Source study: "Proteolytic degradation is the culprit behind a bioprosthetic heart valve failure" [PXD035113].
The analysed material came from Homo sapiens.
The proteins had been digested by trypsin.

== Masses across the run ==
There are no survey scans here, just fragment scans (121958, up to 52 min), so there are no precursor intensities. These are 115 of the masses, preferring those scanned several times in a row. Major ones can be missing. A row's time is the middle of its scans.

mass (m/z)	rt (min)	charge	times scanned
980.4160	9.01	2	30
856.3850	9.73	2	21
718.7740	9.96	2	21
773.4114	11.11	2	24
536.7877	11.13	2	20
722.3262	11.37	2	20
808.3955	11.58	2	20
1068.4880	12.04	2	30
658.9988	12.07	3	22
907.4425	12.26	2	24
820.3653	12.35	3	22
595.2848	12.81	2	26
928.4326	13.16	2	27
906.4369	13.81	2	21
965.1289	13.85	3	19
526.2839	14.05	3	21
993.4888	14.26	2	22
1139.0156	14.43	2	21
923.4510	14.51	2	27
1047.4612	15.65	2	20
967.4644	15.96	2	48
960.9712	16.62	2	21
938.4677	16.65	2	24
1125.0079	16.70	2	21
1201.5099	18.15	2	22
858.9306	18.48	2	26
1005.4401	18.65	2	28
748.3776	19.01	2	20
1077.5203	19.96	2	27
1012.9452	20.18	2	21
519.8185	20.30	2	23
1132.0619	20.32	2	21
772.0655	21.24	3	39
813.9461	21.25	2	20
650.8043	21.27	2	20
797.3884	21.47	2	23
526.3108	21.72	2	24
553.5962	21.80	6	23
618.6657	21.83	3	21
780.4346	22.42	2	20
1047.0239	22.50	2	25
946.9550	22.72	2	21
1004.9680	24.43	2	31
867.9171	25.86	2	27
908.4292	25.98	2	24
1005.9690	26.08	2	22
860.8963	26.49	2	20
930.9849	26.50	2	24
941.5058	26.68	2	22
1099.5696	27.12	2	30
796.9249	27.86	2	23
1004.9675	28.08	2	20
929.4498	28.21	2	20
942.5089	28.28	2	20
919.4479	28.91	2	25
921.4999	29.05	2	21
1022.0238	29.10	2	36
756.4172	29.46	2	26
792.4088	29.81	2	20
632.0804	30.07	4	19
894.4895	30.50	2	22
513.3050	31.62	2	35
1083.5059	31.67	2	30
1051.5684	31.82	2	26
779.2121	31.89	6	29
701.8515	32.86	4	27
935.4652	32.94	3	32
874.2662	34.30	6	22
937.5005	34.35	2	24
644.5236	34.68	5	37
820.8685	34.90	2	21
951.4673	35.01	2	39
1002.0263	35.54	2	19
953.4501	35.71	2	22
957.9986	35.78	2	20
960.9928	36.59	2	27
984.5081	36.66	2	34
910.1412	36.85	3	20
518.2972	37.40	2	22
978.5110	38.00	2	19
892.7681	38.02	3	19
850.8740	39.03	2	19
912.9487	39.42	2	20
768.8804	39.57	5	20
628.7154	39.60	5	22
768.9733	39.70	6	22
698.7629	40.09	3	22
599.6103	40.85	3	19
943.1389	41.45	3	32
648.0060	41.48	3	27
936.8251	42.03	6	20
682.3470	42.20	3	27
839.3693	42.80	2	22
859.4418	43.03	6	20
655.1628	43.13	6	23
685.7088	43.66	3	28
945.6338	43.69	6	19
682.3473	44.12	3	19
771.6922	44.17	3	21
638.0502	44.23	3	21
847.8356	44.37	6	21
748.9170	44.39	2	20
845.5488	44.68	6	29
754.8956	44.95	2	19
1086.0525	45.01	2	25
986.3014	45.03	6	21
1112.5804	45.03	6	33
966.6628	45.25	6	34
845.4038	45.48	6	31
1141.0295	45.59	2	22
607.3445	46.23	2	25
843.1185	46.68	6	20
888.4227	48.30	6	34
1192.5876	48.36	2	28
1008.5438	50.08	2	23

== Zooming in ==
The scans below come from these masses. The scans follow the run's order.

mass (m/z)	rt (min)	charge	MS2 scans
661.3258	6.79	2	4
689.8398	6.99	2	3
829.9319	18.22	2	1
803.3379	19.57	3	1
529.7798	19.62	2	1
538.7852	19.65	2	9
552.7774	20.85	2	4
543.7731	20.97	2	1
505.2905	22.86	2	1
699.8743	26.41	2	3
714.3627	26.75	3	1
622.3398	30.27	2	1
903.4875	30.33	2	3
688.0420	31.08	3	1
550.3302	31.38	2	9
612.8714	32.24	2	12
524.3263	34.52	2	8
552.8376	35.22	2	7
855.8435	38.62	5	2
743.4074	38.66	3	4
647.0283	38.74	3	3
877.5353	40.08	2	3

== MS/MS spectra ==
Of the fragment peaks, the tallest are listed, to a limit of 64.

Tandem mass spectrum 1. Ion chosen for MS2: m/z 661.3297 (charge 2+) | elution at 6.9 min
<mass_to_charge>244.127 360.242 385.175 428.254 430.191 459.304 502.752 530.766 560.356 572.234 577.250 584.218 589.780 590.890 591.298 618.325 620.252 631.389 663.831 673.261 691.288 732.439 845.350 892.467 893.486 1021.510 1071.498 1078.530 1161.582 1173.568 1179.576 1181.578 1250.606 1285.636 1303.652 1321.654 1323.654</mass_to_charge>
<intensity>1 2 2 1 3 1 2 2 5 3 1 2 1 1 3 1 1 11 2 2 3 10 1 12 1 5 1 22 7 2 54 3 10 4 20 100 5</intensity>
First choice: AATGEC[Carbamidomethyl]TATVGKR
Confidence in the match: firm
Fragment ions: 244.127 (b3), 360.242 (y3), 430.191 (b5), 459.304 (y4), 502.752 (y9-NH3^2), 530.766 (y10-H2O^2), 560.356 (y5), 631.389 (y6), 673.261 (b7-H2O), 732.439 (y7), 845.350 (b9-H2O), 892.467 (y8), 1021.510 (y9), 1078.530 (y10), 1161.582 (y11-H2O), 1179.576 (y11), 1250.606 (y12), 1321.654 (precursor)

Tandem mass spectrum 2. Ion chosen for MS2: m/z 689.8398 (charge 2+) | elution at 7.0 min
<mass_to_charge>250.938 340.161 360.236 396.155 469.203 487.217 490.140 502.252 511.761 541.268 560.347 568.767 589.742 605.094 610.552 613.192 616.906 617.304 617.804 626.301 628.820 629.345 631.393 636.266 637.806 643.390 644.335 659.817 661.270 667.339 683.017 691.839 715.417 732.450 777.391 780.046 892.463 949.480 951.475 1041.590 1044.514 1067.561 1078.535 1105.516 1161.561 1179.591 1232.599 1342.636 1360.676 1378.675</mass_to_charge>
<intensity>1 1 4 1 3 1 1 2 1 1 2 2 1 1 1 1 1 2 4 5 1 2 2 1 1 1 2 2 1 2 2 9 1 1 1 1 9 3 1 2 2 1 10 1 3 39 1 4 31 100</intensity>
Against scan 1, the neutral mass is about 57.02 Da heavier. Shared peaks include that scan's y3, y5, y6, y7, y8, y10 and y11. Moved by the same mass: scan 1's b5 to 487.217.
First choice: [Carbamidomethyl]-AATGEC[Carbamidomethyl]TATVGKR
Confidence in the match: fair
Fragment ions: 340.161 (b4-H2O), 360.236 (y3), 469.203 (b5-H2O), 487.217 (b5), 502.252 (y9-H2O^2), 560.347 (y5), 617.304 (y12-NH3^2), 631.393 (y6), 715.417 (y7-NH3), 732.450 (y7), 892.463 (y8), 1078.535 (y10), 1161.561 (y11-H2O), 1179.591 (y11), 1232.599 (y12-H2O), 1378.675 (precursor)

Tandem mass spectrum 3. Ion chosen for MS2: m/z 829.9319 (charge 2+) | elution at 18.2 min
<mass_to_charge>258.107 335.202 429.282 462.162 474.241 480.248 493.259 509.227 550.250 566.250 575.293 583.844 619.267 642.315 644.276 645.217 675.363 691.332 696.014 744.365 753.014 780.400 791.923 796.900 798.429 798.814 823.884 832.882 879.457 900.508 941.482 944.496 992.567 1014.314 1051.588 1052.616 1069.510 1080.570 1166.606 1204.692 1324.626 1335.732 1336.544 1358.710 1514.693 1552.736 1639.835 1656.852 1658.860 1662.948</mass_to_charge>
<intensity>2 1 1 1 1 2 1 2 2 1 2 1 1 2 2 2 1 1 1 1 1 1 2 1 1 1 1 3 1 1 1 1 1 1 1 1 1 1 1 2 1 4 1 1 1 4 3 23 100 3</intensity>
First choice: HWGQGTLVTVSSASTK
Confidence in the match: fair
Fragment ions: 493.259 (y5), 509.227 (b4), 566.250 (b5), 575.293 (b11-NH3^2), 780.400 (y8), 879.457 (b8), 992.567 (y10), 1166.606 (b11), 1335.732 (y14), 1658.860 (precursor)

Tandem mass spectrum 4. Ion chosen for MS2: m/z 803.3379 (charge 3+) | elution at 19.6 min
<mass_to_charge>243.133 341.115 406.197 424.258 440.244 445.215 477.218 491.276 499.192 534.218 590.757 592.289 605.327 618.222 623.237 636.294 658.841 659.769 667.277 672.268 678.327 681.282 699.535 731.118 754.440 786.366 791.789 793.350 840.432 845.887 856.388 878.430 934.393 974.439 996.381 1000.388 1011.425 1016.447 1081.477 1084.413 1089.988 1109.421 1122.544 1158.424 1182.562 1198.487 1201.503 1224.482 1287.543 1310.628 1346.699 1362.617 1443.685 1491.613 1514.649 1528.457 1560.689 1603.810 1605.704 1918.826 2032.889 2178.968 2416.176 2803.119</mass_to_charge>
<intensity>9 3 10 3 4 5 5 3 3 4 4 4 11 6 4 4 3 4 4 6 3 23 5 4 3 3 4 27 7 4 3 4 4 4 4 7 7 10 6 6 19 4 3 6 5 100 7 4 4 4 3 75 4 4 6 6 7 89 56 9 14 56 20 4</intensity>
First choice: not identified

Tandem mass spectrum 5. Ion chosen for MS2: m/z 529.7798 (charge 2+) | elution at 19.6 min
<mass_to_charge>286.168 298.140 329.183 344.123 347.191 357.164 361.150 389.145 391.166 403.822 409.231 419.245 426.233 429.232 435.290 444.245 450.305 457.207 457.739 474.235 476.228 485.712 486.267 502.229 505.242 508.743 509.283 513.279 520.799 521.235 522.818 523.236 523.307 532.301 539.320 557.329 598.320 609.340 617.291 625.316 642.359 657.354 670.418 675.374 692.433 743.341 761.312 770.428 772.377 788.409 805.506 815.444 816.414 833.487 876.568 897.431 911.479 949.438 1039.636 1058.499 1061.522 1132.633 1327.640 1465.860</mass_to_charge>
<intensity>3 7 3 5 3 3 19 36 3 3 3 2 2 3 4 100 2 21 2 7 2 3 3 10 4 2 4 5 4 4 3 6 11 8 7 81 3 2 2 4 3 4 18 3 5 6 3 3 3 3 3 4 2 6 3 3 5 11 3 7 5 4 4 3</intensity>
First choice: [Glu->pyro-Glu]-ENYLLPEAK
Confidence in the match: fair
Fragment ions: 298.140 (PEA internal), 329.183 (y3-H2O), 347.191 (y3), 361.150 (a3), 389.145 (b3), 426.233 (y4-H2O), 444.245 (y4), 474.235 (a4), 502.229 (b4), 539.320 (y5-H2O), 557.329 (y5), 670.418 (y6)

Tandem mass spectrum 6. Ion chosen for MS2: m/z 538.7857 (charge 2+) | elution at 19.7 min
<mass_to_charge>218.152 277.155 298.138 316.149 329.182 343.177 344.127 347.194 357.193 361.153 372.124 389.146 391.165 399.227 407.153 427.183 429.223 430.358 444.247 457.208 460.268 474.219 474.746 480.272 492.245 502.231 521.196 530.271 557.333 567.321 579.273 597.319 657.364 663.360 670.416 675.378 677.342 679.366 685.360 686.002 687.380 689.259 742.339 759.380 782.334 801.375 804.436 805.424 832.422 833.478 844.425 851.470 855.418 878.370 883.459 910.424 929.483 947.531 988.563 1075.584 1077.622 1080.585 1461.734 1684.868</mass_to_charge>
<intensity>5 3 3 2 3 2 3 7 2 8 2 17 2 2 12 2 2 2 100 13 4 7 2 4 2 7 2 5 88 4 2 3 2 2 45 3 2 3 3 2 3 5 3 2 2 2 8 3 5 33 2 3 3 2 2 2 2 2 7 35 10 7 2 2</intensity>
First choice: ENYLLPEAK
Confidence in the match: firm
Fragment ions: 218.152 (y2), 277.155 (YL internal), 329.182 (y3-H2O), 347.194 (y3), 389.146 (b3-H2O), 407.153 (b3), 444.247 (y4), 502.231 (b4-H2O), 530.271 (precursor-NH3^2), 557.333 (y5), 670.416 (y6), 833.478 (y7), 947.531 (y8)

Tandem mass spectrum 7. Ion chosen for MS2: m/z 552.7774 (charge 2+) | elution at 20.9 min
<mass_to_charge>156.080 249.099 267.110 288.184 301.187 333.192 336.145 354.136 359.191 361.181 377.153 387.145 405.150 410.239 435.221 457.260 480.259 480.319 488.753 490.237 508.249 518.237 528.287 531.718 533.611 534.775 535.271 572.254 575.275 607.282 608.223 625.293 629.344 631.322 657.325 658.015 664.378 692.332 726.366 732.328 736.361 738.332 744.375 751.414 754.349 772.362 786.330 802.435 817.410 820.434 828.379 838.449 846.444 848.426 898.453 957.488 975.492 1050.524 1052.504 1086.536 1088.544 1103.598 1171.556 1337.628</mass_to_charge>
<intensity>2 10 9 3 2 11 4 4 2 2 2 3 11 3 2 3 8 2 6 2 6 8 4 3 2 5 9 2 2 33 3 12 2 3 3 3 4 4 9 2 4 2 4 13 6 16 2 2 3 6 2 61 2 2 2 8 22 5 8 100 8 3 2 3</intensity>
First choice: EHSSLAFWK
Confidence in the match: firm
Fragment ions: 249.099 (b2-H2O), 267.110 (b2), 333.192 (y2), 354.136 (b3), 359.191 (SSLA internal), 480.259 (y3), 607.282 (b6-H2O), 625.293 (b6), 664.378 (y5), 751.414 (y6), 754.349 (b7-H2O), 772.362 (b7), 820.434 (y7-H2O), 838.449 (y7), 957.488 (y8-H2O), 975.492 (y8)

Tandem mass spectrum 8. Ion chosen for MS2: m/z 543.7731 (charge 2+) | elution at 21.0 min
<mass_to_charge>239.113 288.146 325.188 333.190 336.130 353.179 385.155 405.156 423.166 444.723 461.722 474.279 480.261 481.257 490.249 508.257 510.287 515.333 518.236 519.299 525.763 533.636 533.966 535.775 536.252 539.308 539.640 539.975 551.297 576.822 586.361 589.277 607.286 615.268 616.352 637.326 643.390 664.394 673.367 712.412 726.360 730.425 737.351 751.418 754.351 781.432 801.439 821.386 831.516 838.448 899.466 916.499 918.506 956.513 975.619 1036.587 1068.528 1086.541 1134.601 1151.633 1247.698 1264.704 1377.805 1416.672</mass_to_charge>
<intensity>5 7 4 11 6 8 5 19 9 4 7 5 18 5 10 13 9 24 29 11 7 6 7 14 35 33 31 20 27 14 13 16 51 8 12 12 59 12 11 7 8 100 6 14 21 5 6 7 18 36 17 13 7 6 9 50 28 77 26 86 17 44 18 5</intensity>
Relative to scan 7, the neutral mass is about 18.01 Da lighter. The peaks in common include that scan's y2, y3, y5, y6 and y7. Shifted by that mass: scan 7's b3 to 336.130, b6 to 607.286, b7 to 754.351.
First choice: [Glu->pyro-Glu]-EHSSLAFWK
Confidence in the match: fair
Fragment ions: 333.190 (y2), 336.130 (b3), 405.156 (b4-H2O), 423.166 (b4), 461.722 (b8-H2O^2), 480.261 (y3), 518.236 (b5-H2O), 536.252 (b5), 551.297 (y4), 589.277 (b6-H2O), 607.286 (b6), 664.394 (y5), 726.360 (a7), 751.418 (y6), 754.351 (b7), 838.448 (y7), 1086.541 (precursor)

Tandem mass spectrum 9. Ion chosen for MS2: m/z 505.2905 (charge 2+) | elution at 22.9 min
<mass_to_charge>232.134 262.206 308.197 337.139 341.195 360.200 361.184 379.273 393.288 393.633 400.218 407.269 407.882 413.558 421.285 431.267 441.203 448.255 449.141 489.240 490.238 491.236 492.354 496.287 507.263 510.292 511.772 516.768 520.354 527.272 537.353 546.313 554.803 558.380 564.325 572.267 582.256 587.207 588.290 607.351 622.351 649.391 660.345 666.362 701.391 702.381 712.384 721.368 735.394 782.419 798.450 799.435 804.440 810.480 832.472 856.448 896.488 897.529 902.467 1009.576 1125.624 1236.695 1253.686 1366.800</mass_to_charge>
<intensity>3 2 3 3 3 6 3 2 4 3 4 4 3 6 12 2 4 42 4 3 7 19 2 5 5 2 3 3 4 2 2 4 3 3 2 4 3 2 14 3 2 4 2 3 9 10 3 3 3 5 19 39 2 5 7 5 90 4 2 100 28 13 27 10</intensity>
First choice: none found

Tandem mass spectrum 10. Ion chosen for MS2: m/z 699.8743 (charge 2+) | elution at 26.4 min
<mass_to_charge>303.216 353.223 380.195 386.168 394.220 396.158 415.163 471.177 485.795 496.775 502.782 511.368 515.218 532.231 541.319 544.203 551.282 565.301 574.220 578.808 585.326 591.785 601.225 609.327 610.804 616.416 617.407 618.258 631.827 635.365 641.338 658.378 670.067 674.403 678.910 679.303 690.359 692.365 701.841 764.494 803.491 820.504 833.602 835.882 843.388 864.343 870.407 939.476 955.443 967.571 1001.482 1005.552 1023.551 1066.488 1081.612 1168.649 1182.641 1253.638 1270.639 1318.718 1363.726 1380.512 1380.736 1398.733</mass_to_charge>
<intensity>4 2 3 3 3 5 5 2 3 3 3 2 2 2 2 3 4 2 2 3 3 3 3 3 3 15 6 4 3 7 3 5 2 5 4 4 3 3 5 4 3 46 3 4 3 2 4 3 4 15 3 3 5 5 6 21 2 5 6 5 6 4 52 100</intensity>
First choice: ETSNFGFSLLRK
Confidence in the match: firm
Fragment ions: 303.216 (y2), 541.319 (y9^2), 616.416 (y5), 618.258 (b6-H2O), 803.491 (y7-NH3), 820.504 (y7), 967.571 (y8), 1081.612 (y9), 1168.649 (y10), 1398.733 (precursor)

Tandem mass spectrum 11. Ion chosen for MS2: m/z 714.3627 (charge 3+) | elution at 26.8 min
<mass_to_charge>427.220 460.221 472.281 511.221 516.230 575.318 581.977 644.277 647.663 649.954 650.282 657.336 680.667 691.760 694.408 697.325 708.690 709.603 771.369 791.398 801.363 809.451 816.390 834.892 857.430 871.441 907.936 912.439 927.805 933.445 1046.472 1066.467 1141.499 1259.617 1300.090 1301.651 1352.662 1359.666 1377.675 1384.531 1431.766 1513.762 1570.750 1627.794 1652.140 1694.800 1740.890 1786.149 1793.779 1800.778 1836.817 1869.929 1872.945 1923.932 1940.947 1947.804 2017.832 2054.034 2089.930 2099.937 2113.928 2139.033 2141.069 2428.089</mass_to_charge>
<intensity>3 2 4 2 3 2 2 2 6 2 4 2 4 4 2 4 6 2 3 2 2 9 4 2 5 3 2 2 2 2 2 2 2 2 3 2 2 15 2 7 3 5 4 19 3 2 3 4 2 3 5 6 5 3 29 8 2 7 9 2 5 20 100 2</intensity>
First choice: SLAELGGH[Carbamidomethyl]LDQQVEEFRR
Confidence in the match: speculative
Other candidates: SLAELGGHLD[Carbamidomethyl]QQVEEFRR (speculative); SLAELGGHLDQQVE[Carbamidomethyl]EFRR (speculative); SLAELGGHLDQQVEE[Carbamidomethyl]FRR (speculative)
Fragment ions under the best match: 708.690 (precursor-NH3^3), 1301.651 (y10-H2O), 1513.762 (y11), 1570.750 (y12), 1627.794 (y13), 1740.890 (y14), 1869.929 (y15), 1923.932 (y16-NH3), 1940.947 (y16), 2054.034 (y17), 2141.069 (precursor)

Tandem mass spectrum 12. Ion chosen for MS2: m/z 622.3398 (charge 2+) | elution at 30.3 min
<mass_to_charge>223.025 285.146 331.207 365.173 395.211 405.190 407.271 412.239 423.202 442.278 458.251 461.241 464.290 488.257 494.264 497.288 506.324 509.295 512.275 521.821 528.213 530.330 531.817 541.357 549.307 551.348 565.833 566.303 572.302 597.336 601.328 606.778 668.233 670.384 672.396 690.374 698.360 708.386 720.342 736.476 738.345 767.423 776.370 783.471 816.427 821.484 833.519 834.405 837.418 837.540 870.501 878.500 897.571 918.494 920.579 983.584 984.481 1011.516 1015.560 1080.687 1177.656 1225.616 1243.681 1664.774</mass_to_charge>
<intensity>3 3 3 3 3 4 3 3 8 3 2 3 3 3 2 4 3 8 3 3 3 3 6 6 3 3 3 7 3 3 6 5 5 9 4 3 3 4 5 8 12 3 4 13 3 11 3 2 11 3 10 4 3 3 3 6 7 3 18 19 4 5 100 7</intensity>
First choice: DLH[Carbamidomethyl]LSDVFLK
Confidence in the match: fair
Fragment ions: 395.211 (a3), 405.190 (b3-H2O), 407.271 (y3), 423.202 (b3), 506.324 (y4), 690.374 (y6-H2O), 708.386 (y6), 720.342 (b6-H2O), 738.345 (b6), 821.484 (y7), 837.418 (b7), 984.481 (b8), 1015.560 (y8), 1243.681 (precursor)

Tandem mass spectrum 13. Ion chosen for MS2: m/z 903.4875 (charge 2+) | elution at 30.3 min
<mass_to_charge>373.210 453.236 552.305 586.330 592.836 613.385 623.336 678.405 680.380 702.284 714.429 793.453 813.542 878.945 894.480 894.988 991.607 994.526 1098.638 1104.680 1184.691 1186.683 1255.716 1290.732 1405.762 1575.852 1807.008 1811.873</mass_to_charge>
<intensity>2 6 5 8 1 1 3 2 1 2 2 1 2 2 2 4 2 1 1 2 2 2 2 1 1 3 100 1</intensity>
First choice: ETAVDGELVVLYDVKR
Confidence in the match: good
Fragment ions: 680.380 (y5), 702.284 (b7), 793.453 (y6), 894.480 (precursor-H2O^2), 894.988 (precursor-NH3^2), 991.607 (y8), 1104.680 (y9), 1290.732 (y11), 1405.762 (y12), 1575.852 (y14)

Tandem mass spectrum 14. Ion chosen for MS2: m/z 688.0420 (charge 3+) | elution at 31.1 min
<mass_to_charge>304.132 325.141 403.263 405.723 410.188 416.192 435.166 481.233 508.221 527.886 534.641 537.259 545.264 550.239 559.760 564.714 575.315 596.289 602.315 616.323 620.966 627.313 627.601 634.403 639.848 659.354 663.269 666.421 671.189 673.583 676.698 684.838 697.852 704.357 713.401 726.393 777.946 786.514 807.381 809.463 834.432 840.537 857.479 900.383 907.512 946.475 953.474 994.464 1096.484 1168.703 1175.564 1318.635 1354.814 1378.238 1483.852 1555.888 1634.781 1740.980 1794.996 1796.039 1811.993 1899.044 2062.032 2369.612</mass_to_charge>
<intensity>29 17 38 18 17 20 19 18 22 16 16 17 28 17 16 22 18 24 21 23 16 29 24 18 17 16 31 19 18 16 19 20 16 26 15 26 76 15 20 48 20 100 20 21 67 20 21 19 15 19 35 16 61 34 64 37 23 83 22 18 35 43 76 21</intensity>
First choice: YSAWAESVTNLPQVIKQK
Confidence in the match: good
Fragment ions: 304.132 (b3-H2O), 403.263 (y3), 416.192 (SAWA internal), 508.221 (b4), 777.946 (y14^2), 840.537 (y7), 1168.703 (y10), 1354.814 (y12), 1483.852 (y13), 1740.980 (y15), 1794.996 (y16-NH3), 1811.993 (y16), 1899.044 (y17)

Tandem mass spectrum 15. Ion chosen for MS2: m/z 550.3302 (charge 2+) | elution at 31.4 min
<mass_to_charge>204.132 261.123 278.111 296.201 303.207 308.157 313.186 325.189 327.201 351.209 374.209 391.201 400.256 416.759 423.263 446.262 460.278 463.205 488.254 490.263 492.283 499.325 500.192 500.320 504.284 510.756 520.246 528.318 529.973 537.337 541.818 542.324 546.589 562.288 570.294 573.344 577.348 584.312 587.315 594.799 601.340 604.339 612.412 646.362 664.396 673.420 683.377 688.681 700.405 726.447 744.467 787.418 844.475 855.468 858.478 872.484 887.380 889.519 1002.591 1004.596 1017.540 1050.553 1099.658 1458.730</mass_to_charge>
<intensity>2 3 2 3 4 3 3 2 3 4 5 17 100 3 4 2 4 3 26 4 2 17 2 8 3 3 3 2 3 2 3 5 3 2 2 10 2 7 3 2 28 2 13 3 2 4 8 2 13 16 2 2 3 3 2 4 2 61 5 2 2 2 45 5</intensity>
First choice: no peptide assigned

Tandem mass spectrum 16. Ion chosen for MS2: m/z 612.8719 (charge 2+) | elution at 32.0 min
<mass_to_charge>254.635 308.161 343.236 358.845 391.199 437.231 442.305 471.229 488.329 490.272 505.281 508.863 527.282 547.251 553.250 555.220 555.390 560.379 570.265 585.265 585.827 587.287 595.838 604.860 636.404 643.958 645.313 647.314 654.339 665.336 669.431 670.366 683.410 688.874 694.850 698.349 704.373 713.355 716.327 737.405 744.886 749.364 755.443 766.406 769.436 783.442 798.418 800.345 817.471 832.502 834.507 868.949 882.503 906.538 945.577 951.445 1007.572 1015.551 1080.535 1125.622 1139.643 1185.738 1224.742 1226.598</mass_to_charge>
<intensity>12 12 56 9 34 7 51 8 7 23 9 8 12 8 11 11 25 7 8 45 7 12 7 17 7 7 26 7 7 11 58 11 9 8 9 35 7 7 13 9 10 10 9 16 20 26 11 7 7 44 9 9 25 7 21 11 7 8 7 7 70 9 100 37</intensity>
First choice: LS[Dehydrated]PIYNLVPVK
Confidence in the match: good
Fragment ions: 343.236 (y3), 391.199 (IYN internal), 442.305 (y4), 490.272 (YNLV internal), 555.390 (y5), 669.431 (y6), 670.366 (b6), 766.406 (b7-NH3), 783.442 (b7), 832.502 (y7), 882.503 (b8), 945.577 (y8), 1224.742 (precursor)

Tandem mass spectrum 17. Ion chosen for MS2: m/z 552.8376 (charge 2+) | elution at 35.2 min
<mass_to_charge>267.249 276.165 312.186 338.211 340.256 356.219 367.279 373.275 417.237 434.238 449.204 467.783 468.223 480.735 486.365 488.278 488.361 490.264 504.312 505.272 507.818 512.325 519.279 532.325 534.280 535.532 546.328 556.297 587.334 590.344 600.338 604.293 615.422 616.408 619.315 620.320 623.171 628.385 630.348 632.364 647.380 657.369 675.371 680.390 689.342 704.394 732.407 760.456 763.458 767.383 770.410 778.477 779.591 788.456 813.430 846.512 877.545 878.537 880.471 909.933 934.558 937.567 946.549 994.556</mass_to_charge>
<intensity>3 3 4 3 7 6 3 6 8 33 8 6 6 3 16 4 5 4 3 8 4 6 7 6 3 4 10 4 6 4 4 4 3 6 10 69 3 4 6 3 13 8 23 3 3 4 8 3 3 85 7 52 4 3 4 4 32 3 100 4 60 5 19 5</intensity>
First choice: [Carbamidomethyl]-LGVYELLLK
Confidence in the match: good
Fragment ions: 356.219 (ELL internal), 373.275 (y3), 449.204 (GVYE internal), 467.783 (y8^2), 486.365 (y4), 490.264 (b4), 519.279 (YELL internal), 619.315 (b5), 704.394 (a6), 732.407 (b6), 760.456 (y6-H2O), 778.477 (y6), 877.545 (y7), 934.558 (y8)

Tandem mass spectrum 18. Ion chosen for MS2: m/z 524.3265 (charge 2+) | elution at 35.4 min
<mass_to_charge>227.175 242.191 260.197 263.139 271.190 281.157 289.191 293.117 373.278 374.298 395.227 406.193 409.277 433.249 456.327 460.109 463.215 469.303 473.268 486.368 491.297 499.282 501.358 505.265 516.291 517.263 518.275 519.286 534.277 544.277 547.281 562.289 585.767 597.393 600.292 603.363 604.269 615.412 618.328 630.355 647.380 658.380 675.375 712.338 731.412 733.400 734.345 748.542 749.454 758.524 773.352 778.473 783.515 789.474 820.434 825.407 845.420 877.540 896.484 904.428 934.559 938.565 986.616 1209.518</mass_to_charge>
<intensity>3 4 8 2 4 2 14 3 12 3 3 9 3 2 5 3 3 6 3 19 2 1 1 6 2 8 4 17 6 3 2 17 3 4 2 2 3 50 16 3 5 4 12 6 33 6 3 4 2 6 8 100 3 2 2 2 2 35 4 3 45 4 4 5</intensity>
Compared with scan 17, this peptide measures about 57.02 Da lighter. The peaks in common include scan 17's y3, y4, y6, y7 and y8. Moved by the same mass: that scan's b4 to 433.249, b5 to 562.289, b6 to 675.375.
First choice: LGVYELLLK
Confidence in the match: firm
Fragment ions: 227.175 (LL internal), 242.191 (a3), 260.197 (y2), 263.139 (VY internal), 373.278 (y3), 433.249 (b4), 469.303 (ELLL internal), 486.368 (y4), 505.265 (VYEL internal), 519.286 (YELL internal), 544.277 (b5-H2O), 562.289 (b5), 597.393 (y5-H2O), 615.412 (y5), 647.380 (a6), 675.375 (b6), 778.473 (y6), 877.540 (y7), 934.559 (y8)

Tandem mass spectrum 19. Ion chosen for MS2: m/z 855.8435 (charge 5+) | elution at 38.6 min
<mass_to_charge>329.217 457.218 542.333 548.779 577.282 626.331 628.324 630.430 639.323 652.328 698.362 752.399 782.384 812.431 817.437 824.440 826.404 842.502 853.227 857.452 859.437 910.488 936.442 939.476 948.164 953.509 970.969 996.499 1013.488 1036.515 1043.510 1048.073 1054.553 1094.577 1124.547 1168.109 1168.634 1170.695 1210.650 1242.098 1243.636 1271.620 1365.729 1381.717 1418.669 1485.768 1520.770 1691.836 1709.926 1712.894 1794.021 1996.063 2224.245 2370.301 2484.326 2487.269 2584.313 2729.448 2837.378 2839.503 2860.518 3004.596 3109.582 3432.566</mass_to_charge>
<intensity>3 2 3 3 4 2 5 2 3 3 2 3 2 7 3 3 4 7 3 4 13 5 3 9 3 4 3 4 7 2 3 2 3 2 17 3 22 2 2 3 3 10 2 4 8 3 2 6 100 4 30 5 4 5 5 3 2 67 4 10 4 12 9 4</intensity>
First choice: MSAQTHGLLGQFFQPFDFKVSDIRPGSDPTKPDATLVVK
Confidence in the match: good
Fragment ions: 630.430 (y6), 826.404 (b8), 842.502 (y8), 910.488 (y25^3), 939.476 (b9), 996.499 (b10), 1036.515 (b28^3), 1048.073 (y20^2), 1124.547 (b11), 1243.636 (a12), 1271.620 (b12), 1418.669 (b13), 1794.021 (y17), 1996.063 (y19), 2370.301 (y22), 2729.448 (y25), 2839.503 (y26-H2O), 3004.596 (y27)

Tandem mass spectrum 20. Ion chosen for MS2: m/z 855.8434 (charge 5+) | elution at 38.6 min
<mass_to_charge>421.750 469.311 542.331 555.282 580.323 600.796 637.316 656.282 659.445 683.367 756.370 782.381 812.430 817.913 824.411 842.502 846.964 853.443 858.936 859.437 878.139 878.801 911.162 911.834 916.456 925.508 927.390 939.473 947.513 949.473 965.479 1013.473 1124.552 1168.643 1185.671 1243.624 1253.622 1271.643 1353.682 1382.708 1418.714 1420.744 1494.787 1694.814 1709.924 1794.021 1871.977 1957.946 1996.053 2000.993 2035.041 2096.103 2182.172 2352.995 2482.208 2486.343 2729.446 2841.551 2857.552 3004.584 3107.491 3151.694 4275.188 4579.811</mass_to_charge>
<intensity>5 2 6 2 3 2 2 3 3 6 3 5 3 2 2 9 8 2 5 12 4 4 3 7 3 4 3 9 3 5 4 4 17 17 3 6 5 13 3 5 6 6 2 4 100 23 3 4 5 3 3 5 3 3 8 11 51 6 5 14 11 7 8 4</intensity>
The same precursor as scan 19 and at about the same time. The peaks in common include scan 19's b9, b11, b12, y8, y17, y19, y25 and y27.
First choice: MSAQTHGLLGQFFQPFDFKVSDIRPGSDPTKPDATLVVK
Confidence in the match: good
Fragment ions: 421.750 (y8^2), 656.282 (b6), 842.502 (y8), 878.139 (y24^3), 939.473 (b9), 1124.552 (b11), 1185.671 (y22^2), 1243.624 (a12), 1253.622 (b12-H2O), 1271.643 (b12), 1418.714 (b13), 1420.744 (y26-NH3^2), 1794.021 (y17), 1996.053 (y19), 2482.208 (b22), 2729.446 (y25), 2857.552 (y26), 3004.584 (y27), 3107.491 (b28), 3151.694 (y28), 4275.188 (precursor)

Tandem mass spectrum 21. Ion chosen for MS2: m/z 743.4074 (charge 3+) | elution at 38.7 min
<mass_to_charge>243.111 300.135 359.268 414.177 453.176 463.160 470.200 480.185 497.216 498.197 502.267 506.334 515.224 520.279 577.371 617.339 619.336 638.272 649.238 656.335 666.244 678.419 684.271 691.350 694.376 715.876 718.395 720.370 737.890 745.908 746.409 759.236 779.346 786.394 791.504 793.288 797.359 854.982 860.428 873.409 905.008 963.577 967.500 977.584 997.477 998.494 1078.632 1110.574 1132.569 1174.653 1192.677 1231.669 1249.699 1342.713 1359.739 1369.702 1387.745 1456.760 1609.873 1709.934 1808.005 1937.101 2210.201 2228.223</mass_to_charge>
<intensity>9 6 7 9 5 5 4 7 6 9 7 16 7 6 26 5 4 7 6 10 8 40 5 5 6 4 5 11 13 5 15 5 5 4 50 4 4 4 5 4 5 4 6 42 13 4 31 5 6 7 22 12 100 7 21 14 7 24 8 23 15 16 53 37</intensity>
First choice: TYRVVSVLTVLHQDWLNGK
Confidence in the match: tentative
Fragment ions: 520.279 (b4), 617.339 (y5), 854.982 (y15^2), 860.428 (y7), 997.477 (y8), 1110.574 (y9), 1609.873 (y14), 1808.005 (y16), 2228.223 (precursor)

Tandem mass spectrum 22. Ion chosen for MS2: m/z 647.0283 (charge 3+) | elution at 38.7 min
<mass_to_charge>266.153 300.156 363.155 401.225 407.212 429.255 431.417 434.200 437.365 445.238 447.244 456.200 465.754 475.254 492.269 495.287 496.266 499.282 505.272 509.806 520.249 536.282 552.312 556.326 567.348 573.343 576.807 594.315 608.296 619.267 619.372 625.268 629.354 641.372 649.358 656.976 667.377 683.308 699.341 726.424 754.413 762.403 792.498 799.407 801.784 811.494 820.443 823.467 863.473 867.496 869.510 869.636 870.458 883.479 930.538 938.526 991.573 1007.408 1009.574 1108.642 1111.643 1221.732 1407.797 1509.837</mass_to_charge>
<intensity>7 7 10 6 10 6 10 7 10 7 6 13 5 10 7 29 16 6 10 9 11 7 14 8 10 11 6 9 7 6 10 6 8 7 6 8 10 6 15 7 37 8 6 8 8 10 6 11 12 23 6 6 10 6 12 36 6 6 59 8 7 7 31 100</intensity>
First choice: GFGGLTGQIVAALSTAK[Carbamidomethyl]YK
Confidence in the match: speculative
Fragment ions: 495.287 (y3), 649.358 (y5-H2O), 667.377 (y5), 754.413 (y6), 867.496 (y7), 938.526 (y8), 991.573 (y9-H2O), 1009.574 (y9), 1108.642 (y10), 1221.732 (y11)

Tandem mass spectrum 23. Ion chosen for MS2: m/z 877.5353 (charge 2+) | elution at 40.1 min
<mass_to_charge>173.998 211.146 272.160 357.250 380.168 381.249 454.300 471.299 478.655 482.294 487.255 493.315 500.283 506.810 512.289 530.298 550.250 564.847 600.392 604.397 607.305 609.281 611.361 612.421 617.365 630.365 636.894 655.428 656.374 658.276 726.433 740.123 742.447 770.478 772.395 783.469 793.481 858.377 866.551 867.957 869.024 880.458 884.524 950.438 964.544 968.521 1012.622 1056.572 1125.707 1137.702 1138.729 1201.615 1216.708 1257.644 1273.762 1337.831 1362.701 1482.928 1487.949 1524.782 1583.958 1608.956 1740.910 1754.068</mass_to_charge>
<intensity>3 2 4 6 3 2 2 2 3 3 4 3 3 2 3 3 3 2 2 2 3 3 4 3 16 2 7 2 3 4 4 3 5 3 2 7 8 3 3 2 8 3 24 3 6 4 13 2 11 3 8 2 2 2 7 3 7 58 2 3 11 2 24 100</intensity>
First choice: VATPLFLKPGIPYPIK
Confidence in the match: firm
Fragment ions: 272.160 (b3), 357.250 (y3), 454.300 (a5), 471.299 (PLFL internal), 482.294 (b5), 506.810 (y9^2), 611.361 (b6-H2O), 617.365 (y5), 636.894 (y11^2), 742.447 (b7), 783.469 (y14-H2O^2), 869.024 (precursor-NH3^2), 884.524 (y8), 1012.622 (y9), 1125.707 (y10), 1137.702 (b11), 1482.928 (y13), 1583.958 (y14), 1754.068 (precursor)

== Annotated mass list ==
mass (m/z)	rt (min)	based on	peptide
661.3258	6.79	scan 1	AATGEC[Carbamidomethyl]TATVGKR
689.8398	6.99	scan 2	[Carbamidomethyl]-AATGEC[Carbamidomethyl]TATVGKR (uncertain)
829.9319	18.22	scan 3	HWGQGTLVTVSSASTK (uncertain)
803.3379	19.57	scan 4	unlabelled
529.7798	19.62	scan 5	[Glu->pyro-Glu]-ENYLLPEAK (uncertain)
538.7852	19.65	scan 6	ENYLLPEAK
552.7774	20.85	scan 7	EHSSLAFWK
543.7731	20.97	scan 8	[Glu->pyro-Glu]-EHSSLAFWK (uncertain)
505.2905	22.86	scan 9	unlabelled
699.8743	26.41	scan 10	ETSNFGFSLLRK
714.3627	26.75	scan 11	SLAELGGH[Carbamidomethyl]LDQQVEEFRR (only a guess)
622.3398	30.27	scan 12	DLH[Carbamidomethyl]LSDVFLK (uncertain)
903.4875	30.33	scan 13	ETAVDGELVVLYDVKR
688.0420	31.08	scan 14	YSAWAESVTNLPQVIKQK
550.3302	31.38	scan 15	unlabelled
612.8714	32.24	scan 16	LS[Dehydrated]PIYNLVPVK
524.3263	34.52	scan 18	LGVYELLLK
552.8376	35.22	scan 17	[Carbamidomethyl]-LGVYELLLK
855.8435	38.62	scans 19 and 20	MSAQTHGLLGQFFQPFDFKVSDIRPGSDPTKPDATLVVK
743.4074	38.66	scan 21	TYRVVSVLTVLHQDWLNGK (only a guess)
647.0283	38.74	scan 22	GFGGLTGQIVAALSTAK[Carbamidomethyl]YK (only a guess)
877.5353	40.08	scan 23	VATPLFLKPGIPYPIK